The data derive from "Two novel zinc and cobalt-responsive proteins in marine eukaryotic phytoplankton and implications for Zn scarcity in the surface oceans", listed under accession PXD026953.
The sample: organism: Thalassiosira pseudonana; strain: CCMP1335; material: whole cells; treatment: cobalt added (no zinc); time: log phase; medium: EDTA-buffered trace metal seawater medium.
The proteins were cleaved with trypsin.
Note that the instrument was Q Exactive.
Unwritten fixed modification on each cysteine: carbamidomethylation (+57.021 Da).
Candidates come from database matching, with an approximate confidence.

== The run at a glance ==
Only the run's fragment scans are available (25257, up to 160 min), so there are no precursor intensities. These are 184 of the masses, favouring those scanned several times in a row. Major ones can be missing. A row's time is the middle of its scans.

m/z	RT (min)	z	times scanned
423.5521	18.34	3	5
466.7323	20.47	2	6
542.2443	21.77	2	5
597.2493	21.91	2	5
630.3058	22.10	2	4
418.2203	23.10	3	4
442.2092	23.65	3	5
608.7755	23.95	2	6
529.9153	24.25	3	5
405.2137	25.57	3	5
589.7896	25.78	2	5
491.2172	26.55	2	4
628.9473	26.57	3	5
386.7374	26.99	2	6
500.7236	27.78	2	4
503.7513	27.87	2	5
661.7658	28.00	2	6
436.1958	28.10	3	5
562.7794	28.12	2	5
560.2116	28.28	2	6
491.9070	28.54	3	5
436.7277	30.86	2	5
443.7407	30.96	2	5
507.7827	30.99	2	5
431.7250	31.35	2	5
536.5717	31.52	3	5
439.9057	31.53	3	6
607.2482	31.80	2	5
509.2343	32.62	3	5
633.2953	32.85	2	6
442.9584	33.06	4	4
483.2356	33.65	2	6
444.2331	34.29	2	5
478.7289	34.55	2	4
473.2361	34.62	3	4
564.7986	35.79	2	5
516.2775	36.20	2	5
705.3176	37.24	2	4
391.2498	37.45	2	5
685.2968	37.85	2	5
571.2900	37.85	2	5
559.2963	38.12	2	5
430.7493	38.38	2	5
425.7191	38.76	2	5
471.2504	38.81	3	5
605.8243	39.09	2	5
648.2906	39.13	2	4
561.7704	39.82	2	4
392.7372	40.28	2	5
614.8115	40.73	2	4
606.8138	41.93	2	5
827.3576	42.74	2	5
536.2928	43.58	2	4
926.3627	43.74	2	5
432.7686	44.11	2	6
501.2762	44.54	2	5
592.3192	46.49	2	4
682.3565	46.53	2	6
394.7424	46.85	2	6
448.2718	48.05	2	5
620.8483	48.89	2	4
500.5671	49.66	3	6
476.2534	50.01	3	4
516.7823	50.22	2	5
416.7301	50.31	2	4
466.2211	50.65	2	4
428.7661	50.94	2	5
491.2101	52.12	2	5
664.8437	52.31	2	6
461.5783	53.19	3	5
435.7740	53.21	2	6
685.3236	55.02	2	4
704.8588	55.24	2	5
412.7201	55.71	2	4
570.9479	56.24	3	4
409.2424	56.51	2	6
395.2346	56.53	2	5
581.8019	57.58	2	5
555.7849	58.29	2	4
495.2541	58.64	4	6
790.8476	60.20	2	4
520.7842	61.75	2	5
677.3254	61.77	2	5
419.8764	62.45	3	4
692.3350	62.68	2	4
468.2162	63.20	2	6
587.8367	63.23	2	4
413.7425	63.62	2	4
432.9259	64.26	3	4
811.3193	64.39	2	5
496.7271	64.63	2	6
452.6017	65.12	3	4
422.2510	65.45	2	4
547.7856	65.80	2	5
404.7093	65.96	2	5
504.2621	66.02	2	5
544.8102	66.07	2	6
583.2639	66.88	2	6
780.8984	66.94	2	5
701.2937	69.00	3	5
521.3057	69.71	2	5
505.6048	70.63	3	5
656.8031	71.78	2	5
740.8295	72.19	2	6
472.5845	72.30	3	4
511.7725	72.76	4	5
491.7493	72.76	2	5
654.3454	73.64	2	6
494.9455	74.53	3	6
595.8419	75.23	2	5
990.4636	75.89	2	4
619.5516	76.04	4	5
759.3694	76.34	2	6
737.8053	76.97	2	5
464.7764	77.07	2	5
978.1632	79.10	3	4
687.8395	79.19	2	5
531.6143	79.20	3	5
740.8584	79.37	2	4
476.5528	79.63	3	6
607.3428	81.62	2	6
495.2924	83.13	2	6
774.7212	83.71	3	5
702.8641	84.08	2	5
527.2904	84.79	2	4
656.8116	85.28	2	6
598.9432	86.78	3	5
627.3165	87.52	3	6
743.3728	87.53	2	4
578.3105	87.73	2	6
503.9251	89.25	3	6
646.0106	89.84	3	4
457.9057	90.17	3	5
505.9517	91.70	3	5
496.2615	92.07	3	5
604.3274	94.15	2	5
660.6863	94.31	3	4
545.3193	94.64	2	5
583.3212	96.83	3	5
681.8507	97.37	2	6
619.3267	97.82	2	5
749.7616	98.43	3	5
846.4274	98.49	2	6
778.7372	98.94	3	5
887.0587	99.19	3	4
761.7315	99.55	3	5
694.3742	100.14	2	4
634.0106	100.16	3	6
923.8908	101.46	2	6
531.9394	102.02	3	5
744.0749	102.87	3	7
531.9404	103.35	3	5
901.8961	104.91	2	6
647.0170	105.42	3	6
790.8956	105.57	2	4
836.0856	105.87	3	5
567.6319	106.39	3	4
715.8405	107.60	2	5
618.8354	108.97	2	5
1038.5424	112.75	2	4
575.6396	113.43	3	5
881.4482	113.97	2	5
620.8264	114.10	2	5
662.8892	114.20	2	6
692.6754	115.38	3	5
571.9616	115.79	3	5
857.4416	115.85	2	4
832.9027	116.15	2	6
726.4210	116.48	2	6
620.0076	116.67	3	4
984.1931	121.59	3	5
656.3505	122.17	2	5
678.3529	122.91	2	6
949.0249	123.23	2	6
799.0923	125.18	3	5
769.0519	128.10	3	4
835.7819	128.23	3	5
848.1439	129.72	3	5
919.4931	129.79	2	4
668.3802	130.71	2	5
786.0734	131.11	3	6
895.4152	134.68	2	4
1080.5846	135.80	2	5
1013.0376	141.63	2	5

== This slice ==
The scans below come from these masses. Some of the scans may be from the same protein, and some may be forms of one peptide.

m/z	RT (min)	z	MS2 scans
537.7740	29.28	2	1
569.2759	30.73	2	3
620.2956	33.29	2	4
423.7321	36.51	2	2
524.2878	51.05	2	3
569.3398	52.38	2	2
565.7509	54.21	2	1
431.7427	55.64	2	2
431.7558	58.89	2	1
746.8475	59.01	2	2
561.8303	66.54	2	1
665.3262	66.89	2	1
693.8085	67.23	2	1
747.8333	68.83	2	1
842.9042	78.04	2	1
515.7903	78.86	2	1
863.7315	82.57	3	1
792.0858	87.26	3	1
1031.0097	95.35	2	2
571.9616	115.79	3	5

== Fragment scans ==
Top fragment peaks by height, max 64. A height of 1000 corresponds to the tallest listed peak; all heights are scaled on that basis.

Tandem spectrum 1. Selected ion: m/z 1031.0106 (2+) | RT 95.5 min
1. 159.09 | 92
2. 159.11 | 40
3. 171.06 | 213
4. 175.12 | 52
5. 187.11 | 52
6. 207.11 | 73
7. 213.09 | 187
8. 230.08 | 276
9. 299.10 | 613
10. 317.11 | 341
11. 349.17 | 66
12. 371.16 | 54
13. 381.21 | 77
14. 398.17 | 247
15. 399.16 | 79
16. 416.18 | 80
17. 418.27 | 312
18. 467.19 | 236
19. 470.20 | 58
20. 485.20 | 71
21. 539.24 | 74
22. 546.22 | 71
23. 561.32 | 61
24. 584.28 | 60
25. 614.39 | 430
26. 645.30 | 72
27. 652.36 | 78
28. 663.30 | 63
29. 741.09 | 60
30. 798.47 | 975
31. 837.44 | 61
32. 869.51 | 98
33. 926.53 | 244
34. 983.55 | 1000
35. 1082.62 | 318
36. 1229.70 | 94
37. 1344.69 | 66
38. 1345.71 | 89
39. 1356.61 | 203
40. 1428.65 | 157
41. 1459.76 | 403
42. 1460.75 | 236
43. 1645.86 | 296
Matched peaks: 983.55 is y11, 798.47 is y8, 299.10 is b3-H2O, 614.39 is y6, 1459.76 is y15, 317.11 is b3, 1082.62 is y12, 418.27 is y4, 1645.86 is y17, 230.08 is b2, 398.17 is b4-H2O, 926.53 is y10, 869.51 is y9, 1229.70 is y13, 416.18 is b4, 381.21 is internal-PSPV, 485.20 is b5-H2O, 584.28 is b6-H2O, 187.11 is internal-SV, 159.11 is internal-SV-CO
Suggested sequence: DNSVSVDDFVGGAPSPVSALK
Conf.: very high, 99%

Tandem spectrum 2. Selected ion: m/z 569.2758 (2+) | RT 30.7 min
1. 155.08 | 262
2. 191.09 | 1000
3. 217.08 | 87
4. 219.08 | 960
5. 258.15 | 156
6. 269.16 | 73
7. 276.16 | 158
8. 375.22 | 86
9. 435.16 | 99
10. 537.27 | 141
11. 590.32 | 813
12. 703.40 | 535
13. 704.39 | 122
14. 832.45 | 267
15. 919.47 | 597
Matched peaks: 191.09 is a2, 219.08 is b2, 590.32 is y6, 919.47 is y9, 703.40 is y7, 832.45 is y8, 155.08 is b2-CH4SO, 276.16 is y2, 258.15 is y2-H2O, 537.27 is p-CH4SO^2+, 435.16 is b4, 217.08 is internal-SE, 375.22 is y3
Suggested sequence: M(ox)ASELGGTVEK
Conf.: very high, 99%

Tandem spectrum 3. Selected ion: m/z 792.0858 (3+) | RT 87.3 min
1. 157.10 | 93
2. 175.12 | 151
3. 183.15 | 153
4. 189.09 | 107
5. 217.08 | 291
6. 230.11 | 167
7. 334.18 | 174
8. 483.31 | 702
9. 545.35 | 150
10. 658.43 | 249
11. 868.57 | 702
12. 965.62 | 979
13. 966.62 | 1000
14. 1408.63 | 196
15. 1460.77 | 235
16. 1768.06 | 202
Matched peaks: 966.62 is y9 M+1, 965.62 is y9, 868.57 is y8, 483.31 is y9^2+, 217.08 is b2, 658.43 is y6, 175.12 is y1, 545.35 is y5, 189.09 is a2, 157.10 is internal-GV
Suggested sequence: SENGVSSSDDKSTLPPIIVGTIR picked at isotope +2
Conf.: moderate, 75%
Next best: SEN(deam)GVSSSDDKSTLPPIIVGTIR picked at isotope +1 - very low, 15%
The 1 Da shift has two readings: isotope or deamidation.

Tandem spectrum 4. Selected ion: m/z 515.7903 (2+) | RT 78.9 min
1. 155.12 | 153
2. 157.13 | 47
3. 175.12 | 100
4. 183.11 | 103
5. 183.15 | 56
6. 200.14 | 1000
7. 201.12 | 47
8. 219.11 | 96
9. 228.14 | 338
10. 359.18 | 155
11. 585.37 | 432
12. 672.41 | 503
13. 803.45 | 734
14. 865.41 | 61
Matched peaks: 200.14 is a2, 803.45 is y7, 672.41 is y6, 585.37 is y5, 228.14 is b2, 359.18 is b3, 183.11 is internal-LS-H2O, 175.12 is y1, 201.12 is internal-LS
Suggested sequence: NLMSPILSR
Conf.: very high, 99%

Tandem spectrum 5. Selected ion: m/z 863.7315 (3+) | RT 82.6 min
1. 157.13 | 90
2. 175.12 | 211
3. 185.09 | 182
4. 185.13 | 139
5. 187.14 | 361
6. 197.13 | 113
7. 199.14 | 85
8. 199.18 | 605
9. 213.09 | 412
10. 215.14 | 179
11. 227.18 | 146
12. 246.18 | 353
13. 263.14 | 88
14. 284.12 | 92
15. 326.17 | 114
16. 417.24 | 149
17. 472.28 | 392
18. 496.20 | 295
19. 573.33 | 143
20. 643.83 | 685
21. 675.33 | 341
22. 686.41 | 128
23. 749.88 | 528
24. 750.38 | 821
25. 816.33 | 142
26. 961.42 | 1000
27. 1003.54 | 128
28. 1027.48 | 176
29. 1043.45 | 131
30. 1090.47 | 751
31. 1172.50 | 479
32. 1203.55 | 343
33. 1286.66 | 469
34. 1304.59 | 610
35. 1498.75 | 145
Matched peaks: 961.42 is y8, 1090.47 is y9, 1304.59 is y11, 1172.50 is b11, 1203.55 is y10, 675.33 is y5, 175.12 is y1, 417.24 is y3, 816.33 is b8, 185.13 is b2, 1043.45 is b10, 157.13 is a2
Suggested sequence: LAANDDDTLNEITIEGNDEEIER
Conf.: very high, 99%

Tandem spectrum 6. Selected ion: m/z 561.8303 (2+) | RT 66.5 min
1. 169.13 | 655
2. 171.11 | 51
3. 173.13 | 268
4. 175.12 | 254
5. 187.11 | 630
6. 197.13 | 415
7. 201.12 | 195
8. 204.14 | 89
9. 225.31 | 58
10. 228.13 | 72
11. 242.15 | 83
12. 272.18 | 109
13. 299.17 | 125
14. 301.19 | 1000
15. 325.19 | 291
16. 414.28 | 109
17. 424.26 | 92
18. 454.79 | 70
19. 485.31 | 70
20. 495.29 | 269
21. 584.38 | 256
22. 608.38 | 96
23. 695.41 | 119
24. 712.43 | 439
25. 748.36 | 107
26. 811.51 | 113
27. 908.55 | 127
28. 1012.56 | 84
Matched peaks: 301.19 is y3, 169.13 is internal-VP-CO, 187.11 is a2, 712.43 is y7, 197.13 is internal-VP, 325.19 is internal-PVQ, 495.29 is internal-PVQVA, 584.38 is y6, 908.55 is y9, 299.17 is internal-QVA, 695.41 is y7-NH3, 811.51 is y8, 414.28 is y4, 608.38 is internal-PVQVAL, 424.26 is internal-VPVQ, 204.14 is y2, 228.13 is internal-VQ, 454.79 is y9^2+, 485.31 is y5, 171.11 is internal-VA
Suggested sequence: DVPVQVALPGK
Conf.: very high, 99%

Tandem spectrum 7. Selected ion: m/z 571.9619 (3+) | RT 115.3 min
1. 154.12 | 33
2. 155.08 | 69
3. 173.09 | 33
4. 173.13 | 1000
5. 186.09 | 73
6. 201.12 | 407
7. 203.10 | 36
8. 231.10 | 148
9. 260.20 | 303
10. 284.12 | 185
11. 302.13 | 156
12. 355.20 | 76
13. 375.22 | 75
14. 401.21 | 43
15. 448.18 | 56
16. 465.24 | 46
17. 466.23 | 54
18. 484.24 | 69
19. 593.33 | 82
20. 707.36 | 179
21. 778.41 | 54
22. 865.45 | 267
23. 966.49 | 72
Matched peaks: 173.13 is a2, 201.12 is b2, 260.20 is y2, 865.45 is y8, 284.12 is internal-ATE-H2O, 707.36 is y6, 302.13 is internal-ATE, 231.10 is internal-TE, 593.33 is y5, 355.20 is b4-H2O, 375.22 is y3, 186.09 is internal-AN, 966.49 is y9, 155.08 is internal-AT-H2O, 484.24 is b5-H2O, 448.18 is internal-NAFD, 778.41 is y7, 203.10 is internal-TE-CO, 173.09 is internal-AT
Suggested sequence: SLATEVFTSANAFDIK
Conf.: very high, 99%

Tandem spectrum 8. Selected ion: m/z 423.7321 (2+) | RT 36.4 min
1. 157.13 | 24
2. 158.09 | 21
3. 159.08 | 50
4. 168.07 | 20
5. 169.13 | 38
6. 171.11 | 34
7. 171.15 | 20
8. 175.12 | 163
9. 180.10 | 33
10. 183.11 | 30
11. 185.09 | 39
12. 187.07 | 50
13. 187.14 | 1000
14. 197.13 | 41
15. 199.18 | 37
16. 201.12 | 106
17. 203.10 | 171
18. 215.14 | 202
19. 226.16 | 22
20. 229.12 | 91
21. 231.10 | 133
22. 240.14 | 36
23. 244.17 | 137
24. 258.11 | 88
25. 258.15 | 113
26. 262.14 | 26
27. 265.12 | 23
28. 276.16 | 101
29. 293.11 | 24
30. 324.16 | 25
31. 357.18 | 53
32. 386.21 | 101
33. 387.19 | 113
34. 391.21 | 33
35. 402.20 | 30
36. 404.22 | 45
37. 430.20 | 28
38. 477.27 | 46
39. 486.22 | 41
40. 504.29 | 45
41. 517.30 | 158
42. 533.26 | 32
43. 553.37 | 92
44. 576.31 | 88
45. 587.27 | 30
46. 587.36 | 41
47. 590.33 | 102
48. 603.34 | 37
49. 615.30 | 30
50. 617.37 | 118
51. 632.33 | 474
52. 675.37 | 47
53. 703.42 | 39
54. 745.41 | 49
Matched peaks: 187.14 is a2, 632.33 is y5, 215.14 is b2, 517.30 is y4, 387.19 is y3-NH3, 258.15 is y2-H2O, 201.12 is internal-LD-CO, 276.16 is y2, 386.21 is y3-H2O, 229.12 is internal-LD, 258.11 is internal-QE, 357.18 is internal-DLQ, 745.41 is y6, 404.22 is y3, 197.13 is b2-H2O, 486.22 is internal-DLQE, 615.30 is y5-NH3
Suggested sequence: TLDLQEK
Conf.: very high, 98%

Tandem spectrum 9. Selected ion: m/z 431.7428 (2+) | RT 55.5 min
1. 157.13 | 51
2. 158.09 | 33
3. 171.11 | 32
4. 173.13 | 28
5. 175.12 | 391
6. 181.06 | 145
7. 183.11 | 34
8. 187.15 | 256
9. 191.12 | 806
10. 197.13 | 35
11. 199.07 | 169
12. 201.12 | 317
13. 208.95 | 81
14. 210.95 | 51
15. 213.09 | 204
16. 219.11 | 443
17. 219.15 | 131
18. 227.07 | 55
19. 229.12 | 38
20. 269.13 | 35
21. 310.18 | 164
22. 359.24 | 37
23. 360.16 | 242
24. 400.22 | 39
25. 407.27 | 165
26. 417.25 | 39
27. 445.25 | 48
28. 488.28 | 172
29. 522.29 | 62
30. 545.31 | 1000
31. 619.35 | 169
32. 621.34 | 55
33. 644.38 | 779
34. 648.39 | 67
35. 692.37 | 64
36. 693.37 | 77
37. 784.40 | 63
Matched peaks: 545.31 is y5, 191.12 is a2, 644.38 is y6, 219.11 is b2, 175.12 is y1, 488.28 is y4, 417.25 is y3, 400.22 is y3-NH3, 158.09 is y1-NH3
Suggested sequence: AFVGALER
Conf.: very high, 99%

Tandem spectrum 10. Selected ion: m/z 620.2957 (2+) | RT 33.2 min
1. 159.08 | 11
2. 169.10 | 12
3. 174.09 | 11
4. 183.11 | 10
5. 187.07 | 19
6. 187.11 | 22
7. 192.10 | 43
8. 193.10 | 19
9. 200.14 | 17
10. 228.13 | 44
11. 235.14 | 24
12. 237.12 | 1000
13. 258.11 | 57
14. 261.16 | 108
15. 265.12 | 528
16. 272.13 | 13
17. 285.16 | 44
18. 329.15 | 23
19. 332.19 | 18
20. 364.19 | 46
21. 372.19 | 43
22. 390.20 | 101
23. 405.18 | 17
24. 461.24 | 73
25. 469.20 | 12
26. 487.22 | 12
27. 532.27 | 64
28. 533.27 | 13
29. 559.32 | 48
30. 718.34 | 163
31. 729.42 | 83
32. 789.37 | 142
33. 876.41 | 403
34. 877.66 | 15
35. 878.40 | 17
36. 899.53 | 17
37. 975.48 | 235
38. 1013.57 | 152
Matched peaks: 237.12 is a2, 265.12 is b2, 876.41 is y10, 975.48 is y11, 718.34 is y8, 789.37 is y9, 261.16 is y3, 390.20 is y4, 461.24 is y5, 532.27 is y6, 258.11 is internal-AGE, 364.19 is b3, 372.19 is y4-H2O, 329.15 is internal-AGEA, 187.11 is y2-NH3, 187.07 is internal-GE, 272.13 is internal-EAA, 159.08 is internal-SA
Suggested sequence: TYVSAGEAAEGGK
Conf.: very high, 99%

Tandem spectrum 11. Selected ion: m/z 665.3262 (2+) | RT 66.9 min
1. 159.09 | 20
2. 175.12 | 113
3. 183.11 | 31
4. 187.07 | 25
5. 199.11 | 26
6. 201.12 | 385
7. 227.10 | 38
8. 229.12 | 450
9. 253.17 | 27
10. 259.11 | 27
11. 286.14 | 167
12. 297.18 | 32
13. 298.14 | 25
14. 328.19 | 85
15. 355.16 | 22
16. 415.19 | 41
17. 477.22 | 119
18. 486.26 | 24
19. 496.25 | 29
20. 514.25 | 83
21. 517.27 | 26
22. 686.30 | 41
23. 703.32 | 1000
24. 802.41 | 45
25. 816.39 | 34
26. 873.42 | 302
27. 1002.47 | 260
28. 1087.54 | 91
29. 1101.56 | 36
Matched peaks: 703.32 is y6, 229.12 is b2, 201.12 is a2, 873.42 is y8, 1002.47 is y9, 286.14 is internal-VEG, 477.22 is y4, 175.12 is y1, 328.19 is b3, 514.25 is b5, 686.30 is y6-NH3, 227.10 is internal-PE, 496.25 is b5-H2O, 199.11 is internal-PE-CO, 187.07 is internal-EG, 486.26 is a5
Suggested sequence: DLVEGIPEACAR
Conf.: very high, 99%

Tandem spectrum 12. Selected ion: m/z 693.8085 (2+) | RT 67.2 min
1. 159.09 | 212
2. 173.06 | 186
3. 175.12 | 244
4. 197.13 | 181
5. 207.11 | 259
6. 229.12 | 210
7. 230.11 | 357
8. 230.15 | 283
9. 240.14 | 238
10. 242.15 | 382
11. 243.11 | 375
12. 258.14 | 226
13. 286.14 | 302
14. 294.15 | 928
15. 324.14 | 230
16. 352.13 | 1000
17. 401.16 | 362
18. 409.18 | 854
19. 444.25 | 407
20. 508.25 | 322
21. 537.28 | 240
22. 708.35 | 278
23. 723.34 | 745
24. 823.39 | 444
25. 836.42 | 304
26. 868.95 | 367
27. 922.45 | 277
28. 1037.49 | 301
Matched peaks: 294.15 is y2, 409.18 is y3, 823.39 is y7, 444.25 is y4-CH4SO, 401.16 is b4, 508.25 is y4, 286.14 is b3, 230.15 is y2-CH4SO, 708.35 is y6, 922.45 is y8-CH4SO, 258.14 is a3, 173.06 is b2
Suggested sequence: N(deam)GLDYDTVVDM(ox)K
Conf.: very high, 98%

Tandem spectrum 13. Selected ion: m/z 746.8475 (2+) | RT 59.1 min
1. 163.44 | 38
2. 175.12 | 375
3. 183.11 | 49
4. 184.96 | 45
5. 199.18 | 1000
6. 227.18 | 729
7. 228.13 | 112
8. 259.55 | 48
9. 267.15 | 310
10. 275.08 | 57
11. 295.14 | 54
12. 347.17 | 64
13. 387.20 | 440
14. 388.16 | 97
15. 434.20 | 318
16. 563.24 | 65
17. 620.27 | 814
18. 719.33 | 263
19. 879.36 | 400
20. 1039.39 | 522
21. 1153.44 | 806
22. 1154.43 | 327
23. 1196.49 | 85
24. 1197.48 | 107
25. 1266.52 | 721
Matched peaks: 199.18 is a2, 620.27 is y6, 1153.44 is y10, 227.18 is b2, 1266.52 is y11, 1039.39 is y9, 879.36 is y8, 175.12 is y1, 434.20 is y4, 719.33 is y7, 228.13 is internal-LN, 563.24 is y5, 347.17 is y3, 275.08 is internal-NC
Suggested sequence: LILNCCVGESGDR
Conf.: very high, 99%

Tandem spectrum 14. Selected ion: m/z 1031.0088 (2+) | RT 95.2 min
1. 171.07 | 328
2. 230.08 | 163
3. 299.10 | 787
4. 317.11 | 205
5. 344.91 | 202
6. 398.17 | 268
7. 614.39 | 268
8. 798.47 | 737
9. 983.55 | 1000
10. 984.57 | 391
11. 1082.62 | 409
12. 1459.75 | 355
The same precursor as scan 1 and at about the same time. Shared peaks include that scan's b2, b3, y6, y8, y11, y12 and y15.
Matched peaks: 983.55 is y11, 299.10 is b3-H2O, 798.47 is y8, 1082.62 is y12, 1459.75 is y15, 614.39 is y6, 398.17 is b4-H2O, 317.11 is b3, 230.08 is b2
Suggested sequence: DNSVSVDDFVGGAPSPVSALK
Conf.: high, 90%

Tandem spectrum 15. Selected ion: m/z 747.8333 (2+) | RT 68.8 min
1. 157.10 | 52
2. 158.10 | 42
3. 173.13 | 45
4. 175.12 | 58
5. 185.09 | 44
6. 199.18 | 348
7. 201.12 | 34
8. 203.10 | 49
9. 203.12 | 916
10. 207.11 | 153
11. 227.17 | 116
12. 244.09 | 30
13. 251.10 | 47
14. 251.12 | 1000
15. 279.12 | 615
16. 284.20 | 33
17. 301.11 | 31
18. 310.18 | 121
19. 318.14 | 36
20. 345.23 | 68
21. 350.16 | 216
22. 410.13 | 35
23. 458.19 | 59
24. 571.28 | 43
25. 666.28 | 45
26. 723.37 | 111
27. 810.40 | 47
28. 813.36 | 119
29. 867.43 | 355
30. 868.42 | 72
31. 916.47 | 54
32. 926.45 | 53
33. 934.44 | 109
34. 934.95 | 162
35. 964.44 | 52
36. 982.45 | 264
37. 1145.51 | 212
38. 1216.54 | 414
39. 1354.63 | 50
Matched peaks: 251.12 is a2, 279.12 is b2, 1216.54 is y11, 867.43 is y8, 982.45 is y9, 350.16 is b3, 1145.51 is y10, 310.18 is y2, 723.37 is y6, 964.44 is y9-H2O, 810.40 is y7, 301.11 is internal-GNE, 244.09 is internal-NE
Suggested sequence: FMAYDGSGNELYK
Conf.: very high, 99%

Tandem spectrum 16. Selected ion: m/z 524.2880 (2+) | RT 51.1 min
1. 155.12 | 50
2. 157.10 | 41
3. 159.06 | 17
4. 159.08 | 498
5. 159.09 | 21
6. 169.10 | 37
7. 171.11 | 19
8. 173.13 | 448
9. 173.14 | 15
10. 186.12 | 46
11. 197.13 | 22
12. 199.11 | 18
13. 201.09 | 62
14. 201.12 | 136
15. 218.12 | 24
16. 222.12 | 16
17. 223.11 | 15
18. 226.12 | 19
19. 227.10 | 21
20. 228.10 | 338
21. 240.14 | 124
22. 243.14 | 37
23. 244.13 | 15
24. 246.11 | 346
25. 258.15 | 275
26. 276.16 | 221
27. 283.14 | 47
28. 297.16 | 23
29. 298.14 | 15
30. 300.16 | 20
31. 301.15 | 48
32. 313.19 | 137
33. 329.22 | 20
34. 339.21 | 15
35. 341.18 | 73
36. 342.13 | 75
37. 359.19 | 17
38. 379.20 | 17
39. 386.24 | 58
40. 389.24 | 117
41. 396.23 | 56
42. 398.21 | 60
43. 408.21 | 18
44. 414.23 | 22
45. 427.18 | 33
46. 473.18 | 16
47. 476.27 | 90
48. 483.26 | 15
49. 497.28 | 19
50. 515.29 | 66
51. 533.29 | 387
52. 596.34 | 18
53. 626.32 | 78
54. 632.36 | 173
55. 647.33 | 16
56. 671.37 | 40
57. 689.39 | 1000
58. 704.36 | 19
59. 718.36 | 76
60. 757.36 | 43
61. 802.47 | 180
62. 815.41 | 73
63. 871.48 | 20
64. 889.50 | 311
Matched peaks: 689.39 is y7, 159.08 is b2, 173.13 is internal-SL-CO, 533.29 is y5, 246.11 is b3, 228.10 is b3-H2O, 889.50 is y9, 258.15 is y2-H2O, 276.16 is y2, 802.47 is y8, 632.36 is y6, 201.12 is internal-SL, 389.24 is y3, 476.27 is y4, 341.18 is b4-H2O, 515.29 is b6, 398.21 is b5-H2O, 301.15 is internal-GVGS, 157.10 is internal-GV, 671.37 is y7-H2O, 243.14 is internal-IE, 218.12 is a3, 497.28 is b6-H2O, 171.11 is internal-LG, 226.12 is internal-VGS-H2O, 359.19 is b4, 244.13 is internal-VGS
Suggested sequence: SASLGVGSIEK
Conf.: high, 95%

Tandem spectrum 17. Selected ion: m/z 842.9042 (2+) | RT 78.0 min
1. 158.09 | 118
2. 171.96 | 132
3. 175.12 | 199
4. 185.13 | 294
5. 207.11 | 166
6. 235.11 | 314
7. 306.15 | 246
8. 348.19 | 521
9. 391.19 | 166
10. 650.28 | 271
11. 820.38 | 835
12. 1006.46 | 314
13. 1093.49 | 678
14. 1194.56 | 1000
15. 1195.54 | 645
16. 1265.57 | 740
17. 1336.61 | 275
Matched peaks: 820.38 is y8, 1265.57 is y12, 1093.49 is y10, 348.19 is b3, 235.11 is internal-AY, 1006.46 is y9, 185.13 is b2, 1336.61 is y13, 650.28 is y6, 306.15 is internal-AYA, 175.12 is y1, 207.11 is internal-AY-CO, 391.19 is y3, 158.09 is y1-NH3
Suggested sequence: IAYAATSWGLGSDSER picked at isotope +1
Conf.: very high, 99%

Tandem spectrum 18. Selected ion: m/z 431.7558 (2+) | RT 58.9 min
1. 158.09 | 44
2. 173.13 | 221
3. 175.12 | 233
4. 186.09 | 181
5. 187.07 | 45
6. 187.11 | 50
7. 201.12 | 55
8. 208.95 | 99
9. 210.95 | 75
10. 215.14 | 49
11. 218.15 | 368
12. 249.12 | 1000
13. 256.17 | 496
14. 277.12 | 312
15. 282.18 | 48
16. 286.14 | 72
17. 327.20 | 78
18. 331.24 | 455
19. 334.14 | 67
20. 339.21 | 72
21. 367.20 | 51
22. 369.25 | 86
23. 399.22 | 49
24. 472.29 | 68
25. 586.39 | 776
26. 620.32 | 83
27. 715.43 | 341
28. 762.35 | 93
Matched peaks: 249.12 is a2, 586.39 is y6, 256.17 is internal-GVV, 331.24 is y3, 218.15 is y2, 715.43 is y7, 277.12 is b2, 369.25 is internal-GVVL, 286.14 is internal-EGV, 334.14 is b3, 201.12 is y2-NH3, 187.07 is internal-EG
Suggested sequence: FEGVVLAK
Conf.: very high, 98%

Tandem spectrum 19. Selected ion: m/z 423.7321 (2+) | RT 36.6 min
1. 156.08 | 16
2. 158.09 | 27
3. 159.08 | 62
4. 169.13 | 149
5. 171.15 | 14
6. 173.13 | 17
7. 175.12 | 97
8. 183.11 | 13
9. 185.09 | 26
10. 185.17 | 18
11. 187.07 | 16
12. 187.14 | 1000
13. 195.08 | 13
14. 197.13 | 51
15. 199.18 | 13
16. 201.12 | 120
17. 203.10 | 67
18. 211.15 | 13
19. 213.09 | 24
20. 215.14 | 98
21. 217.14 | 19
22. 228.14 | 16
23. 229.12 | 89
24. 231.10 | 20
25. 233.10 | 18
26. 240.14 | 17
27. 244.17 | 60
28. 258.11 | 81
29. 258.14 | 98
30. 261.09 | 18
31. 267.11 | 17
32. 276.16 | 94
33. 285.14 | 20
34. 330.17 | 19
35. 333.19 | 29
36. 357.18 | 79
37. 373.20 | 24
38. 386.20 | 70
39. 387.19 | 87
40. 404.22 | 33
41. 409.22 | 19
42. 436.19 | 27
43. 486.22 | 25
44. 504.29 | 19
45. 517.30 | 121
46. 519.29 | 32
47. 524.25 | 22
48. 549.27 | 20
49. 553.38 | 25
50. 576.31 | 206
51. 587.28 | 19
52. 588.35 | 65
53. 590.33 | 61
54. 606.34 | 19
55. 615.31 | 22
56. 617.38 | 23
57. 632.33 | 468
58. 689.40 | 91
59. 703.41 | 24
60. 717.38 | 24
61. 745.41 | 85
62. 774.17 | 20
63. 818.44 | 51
The same precursor as scan 8 and at about the same time. Shared peaks include scan 8's b2, y2, y3, y4, y5 and y6.
Matched peaks: 187.14 is a2, 632.33 is y5, 517.30 is y4, 201.12 is internal-LD-CO, 258.14 is y2-H2O, 215.14 is b2, 276.16 is y2, 229.12 is internal-LD, 387.19 is y3-NH3, 745.41 is y6, 258.11 is internal-QE, 357.18 is internal-DLQ, 386.20 is y3-H2O, 197.13 is b2-H2O, 404.22 is y3, 486.22 is internal-DLQE, 615.31 is y5-NH3, 330.17 is b3
Suggested sequence: TLDLQEK
Conf.: very high, 99%

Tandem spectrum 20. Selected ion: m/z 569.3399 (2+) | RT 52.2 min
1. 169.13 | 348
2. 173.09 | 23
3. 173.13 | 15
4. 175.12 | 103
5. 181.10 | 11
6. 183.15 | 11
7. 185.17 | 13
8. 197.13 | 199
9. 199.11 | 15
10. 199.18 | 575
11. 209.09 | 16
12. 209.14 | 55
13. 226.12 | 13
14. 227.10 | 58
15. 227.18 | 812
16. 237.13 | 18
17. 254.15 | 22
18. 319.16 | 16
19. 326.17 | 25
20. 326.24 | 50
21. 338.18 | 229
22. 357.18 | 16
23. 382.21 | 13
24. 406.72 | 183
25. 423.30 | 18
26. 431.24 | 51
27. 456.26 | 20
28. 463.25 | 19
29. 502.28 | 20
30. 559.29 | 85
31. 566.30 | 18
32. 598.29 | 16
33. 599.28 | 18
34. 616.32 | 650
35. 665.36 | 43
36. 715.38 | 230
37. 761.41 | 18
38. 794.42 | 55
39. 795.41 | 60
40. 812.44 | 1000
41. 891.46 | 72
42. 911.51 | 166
Matched peaks: 812.44 is y9, 227.18 is b2, 616.32 is y7, 199.18 is a2, 169.13 is internal-VP-CO, 715.38 is y8, 197.13 is internal-VP, 406.72 is y9^2+, 911.51 is y10, 175.12 is y1, 559.29 is y6, 795.41 is y9-NH3, 431.24 is y4, 326.24 is b3, 254.15 is internal-PVG, 456.26 is y10^2+, 502.28 is y5, 423.30 is b4, 599.28 is y7-NH3, 382.21 is internal-PVGGA
Suggested sequence: IIVPVGGAGAQR
Conf.: very high, 99%

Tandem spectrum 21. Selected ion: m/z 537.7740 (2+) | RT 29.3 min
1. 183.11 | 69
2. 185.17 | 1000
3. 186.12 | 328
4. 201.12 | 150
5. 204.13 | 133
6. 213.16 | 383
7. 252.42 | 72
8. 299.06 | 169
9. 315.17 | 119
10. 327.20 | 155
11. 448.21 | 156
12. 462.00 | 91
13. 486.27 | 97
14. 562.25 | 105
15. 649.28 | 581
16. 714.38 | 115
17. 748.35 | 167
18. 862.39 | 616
Matched peaks: 185.17 is a2, 862.39 is y8, 649.28 is y6, 213.16 is b2, 186.12 is y2-H2O, 748.35 is y7, 448.21 is y4, 327.20 is b3, 204.13 is y2, 315.17 is y3-H2O, 562.25 is y5
Suggested sequence: VLNVSNDEGK
Conf.: very high, 99%

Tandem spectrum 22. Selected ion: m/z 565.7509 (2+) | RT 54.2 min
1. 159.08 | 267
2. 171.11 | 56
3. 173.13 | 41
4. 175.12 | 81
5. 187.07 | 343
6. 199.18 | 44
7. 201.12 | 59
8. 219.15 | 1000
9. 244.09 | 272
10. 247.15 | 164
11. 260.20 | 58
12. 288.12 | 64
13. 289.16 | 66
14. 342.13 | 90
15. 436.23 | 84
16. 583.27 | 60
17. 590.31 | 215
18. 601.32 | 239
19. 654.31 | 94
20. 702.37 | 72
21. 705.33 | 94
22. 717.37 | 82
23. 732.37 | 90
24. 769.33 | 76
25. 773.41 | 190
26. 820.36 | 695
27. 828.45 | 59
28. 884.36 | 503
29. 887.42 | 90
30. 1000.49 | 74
Matched peaks: 219.15 is a2, 820.36 is y8-CH4SO, 884.36 is y8, 590.31 is y6-CH4SO, 247.15 is b2, 654.31 is y6, 705.33 is y7-CH4SO, 436.23 is y4, 175.12 is y1, 769.33 is y7, 289.16 is y3, 583.27 is y5
Suggested sequence: FVDDAM(ox)FGGR
Conf.: very high, 99%

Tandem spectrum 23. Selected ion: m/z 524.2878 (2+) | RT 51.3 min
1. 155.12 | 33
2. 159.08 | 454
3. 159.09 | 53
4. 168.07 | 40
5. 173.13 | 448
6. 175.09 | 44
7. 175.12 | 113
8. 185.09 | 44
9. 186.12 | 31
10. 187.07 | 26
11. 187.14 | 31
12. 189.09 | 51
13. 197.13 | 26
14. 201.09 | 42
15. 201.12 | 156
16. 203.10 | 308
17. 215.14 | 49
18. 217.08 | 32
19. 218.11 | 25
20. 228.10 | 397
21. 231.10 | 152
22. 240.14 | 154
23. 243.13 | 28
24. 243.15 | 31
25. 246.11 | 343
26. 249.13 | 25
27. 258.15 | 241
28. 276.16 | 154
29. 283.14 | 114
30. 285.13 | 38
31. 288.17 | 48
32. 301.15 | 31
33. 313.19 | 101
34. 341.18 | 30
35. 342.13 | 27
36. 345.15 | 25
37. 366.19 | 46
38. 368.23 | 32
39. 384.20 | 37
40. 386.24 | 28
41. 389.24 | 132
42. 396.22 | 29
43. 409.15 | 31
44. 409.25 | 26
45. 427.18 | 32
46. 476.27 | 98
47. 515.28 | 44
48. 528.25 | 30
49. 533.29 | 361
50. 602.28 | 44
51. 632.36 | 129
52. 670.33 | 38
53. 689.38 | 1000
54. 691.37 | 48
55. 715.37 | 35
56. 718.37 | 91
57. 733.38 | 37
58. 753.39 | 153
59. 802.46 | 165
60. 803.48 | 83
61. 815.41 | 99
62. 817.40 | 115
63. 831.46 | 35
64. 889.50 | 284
Same precursor as scan 16 and at about the same time. The peaks in common include scan 16's y2, y3, y4, y5, y6, y7, y8 and y9.
Matched peaks: 689.38 is y7, 159.08 is b2, 173.13 is internal-SL-CO, 228.10 is b3-H2O, 533.29 is y5, 246.11 is b3, 889.50 is y9, 258.15 is y2-H2O, 802.46 is y8, 201.12 is internal-SL, 276.16 is y2, 389.24 is y3, 632.36 is y6, 476.27 is y4, 515.28 is b6, 301.15 is internal-GVGS, 341.18 is b4-H2O, 218.11 is a3
Suggested sequence: SASLGVGSIEK
Conf.: high, 85%
Next best: SSALGVGSLEK - very low, 10%
The evidence is split between these peptides.

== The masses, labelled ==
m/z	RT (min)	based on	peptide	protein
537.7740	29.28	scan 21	VLNVSNDEGK	DUF393 domain-containing protein (B8LBY6)
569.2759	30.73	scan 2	M(ox)ASELGGTVEK	Uncharacterized protein (B8BXG6)
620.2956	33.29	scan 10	TYVSAGEAAEGGK	Uncharacterized protein (B8LDY3)
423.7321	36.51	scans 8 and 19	TLDLQEK	Uncharacterized protein (B8LDY3)
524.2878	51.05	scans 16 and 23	SASLGVGSIEK	Small multi-drug export protein (B8BZQ1)
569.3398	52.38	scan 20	IIVPVGGAGAQR	Uncharacterized protein (B8BXG6)
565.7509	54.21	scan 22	FVDDAM(ox)FGGR	DUF393 domain-containing protein (B8LBY6)
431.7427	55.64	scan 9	AFVGALER	Uncharacterized protein (B8BXG6)
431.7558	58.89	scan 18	FEGVVLAK	RL11A
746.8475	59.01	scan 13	LILNCCVGESGDR	RL11A
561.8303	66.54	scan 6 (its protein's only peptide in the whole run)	DVPVQVALPGK	Uncharacterized protein (B8BUX8) (rests on one peptide)
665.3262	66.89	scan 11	DLVEGIPEACAR	Uncharacterized protein (B8BXG6)
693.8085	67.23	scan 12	N(deam)GLDYDTVVDM(ox)K	Uncharacterized protein (B8BXG6)
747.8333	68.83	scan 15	FMAYDGSGNELYK	Phospholipid scramblase (B8C1E3)
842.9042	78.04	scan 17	IAYAATSWGLGSDSER picked at isotope +1	Uncharacterized protein (B8BXG6)
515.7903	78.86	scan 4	NLMSPILSR	Small multi-drug export protein (B8BZQ1)
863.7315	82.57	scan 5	LAANDDDTLNEITIEGNDEEIER	Uncharacterized protein (B8LDY3)
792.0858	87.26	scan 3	SENGVSSSDDKSTLPPIIVGTIR picked at isotope +2 (uncertain)	Uncharacterized protein (B8BXG6)
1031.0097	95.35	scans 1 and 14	DNSVSVDDFVGGAPSPVSALK	Uncharacterized protein (B8BXG6)
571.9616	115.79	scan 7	SLATEVFTSANAFDIK	Phospholipid scramblase (B8C1E3)

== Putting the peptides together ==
- Scans 1, 2, 3, 9, 11, 12, 14, 17 and 20: 8 peptides of Uncharacterized protein (THAPSDRAFT_3323, B8BXG6, Thalassiosira pseudonana). These scans cover residues 92-112, 150-172, 180-195, 226-236, 343-354, 367-378 and 412-431 of its 506 residues.
- Scans 4, 16 and 23: 2 peptides of Small multi-drug export protein (THAPSDRAFT_33466, B8BZQ1, Thalassiosira pseudonana). These scans cover residues 56-64 and 69-79 of its 147 residues.
- Scans 5, 8, 10 and 19: 3 peptides of Uncharacterized protein (THAPSDRAFT_bd208, B8LDY3, Thalassiosira pseudonana). These scans cover residues 36-48, 145-167 and 171-177 of its 186 residues.
- Scans 7 and 15: 2 peptides of Phospholipid scramblase (THAPSDRAFT_4270, B8C1E3, Thalassiosira pseudonana). These scans cover residues 57-69 and 125-140 of its 170 residues.
- Scans 13 and 18: 2 peptides of 50S ribosomal protein L5, chloroplastic (RL11A, B8BZ86, Thalassiosira pseudonana). These scans cover residues 18-30 and 168-175 of its 177 residues.
- Scans 21 and 22: 2 peptides of DUF393 domain-containing protein (THAPSDRAFT_24338, B8LBY6, Thalassiosira pseudonana). These scans cover residues 148-157 and 235-244 of its 287 residues.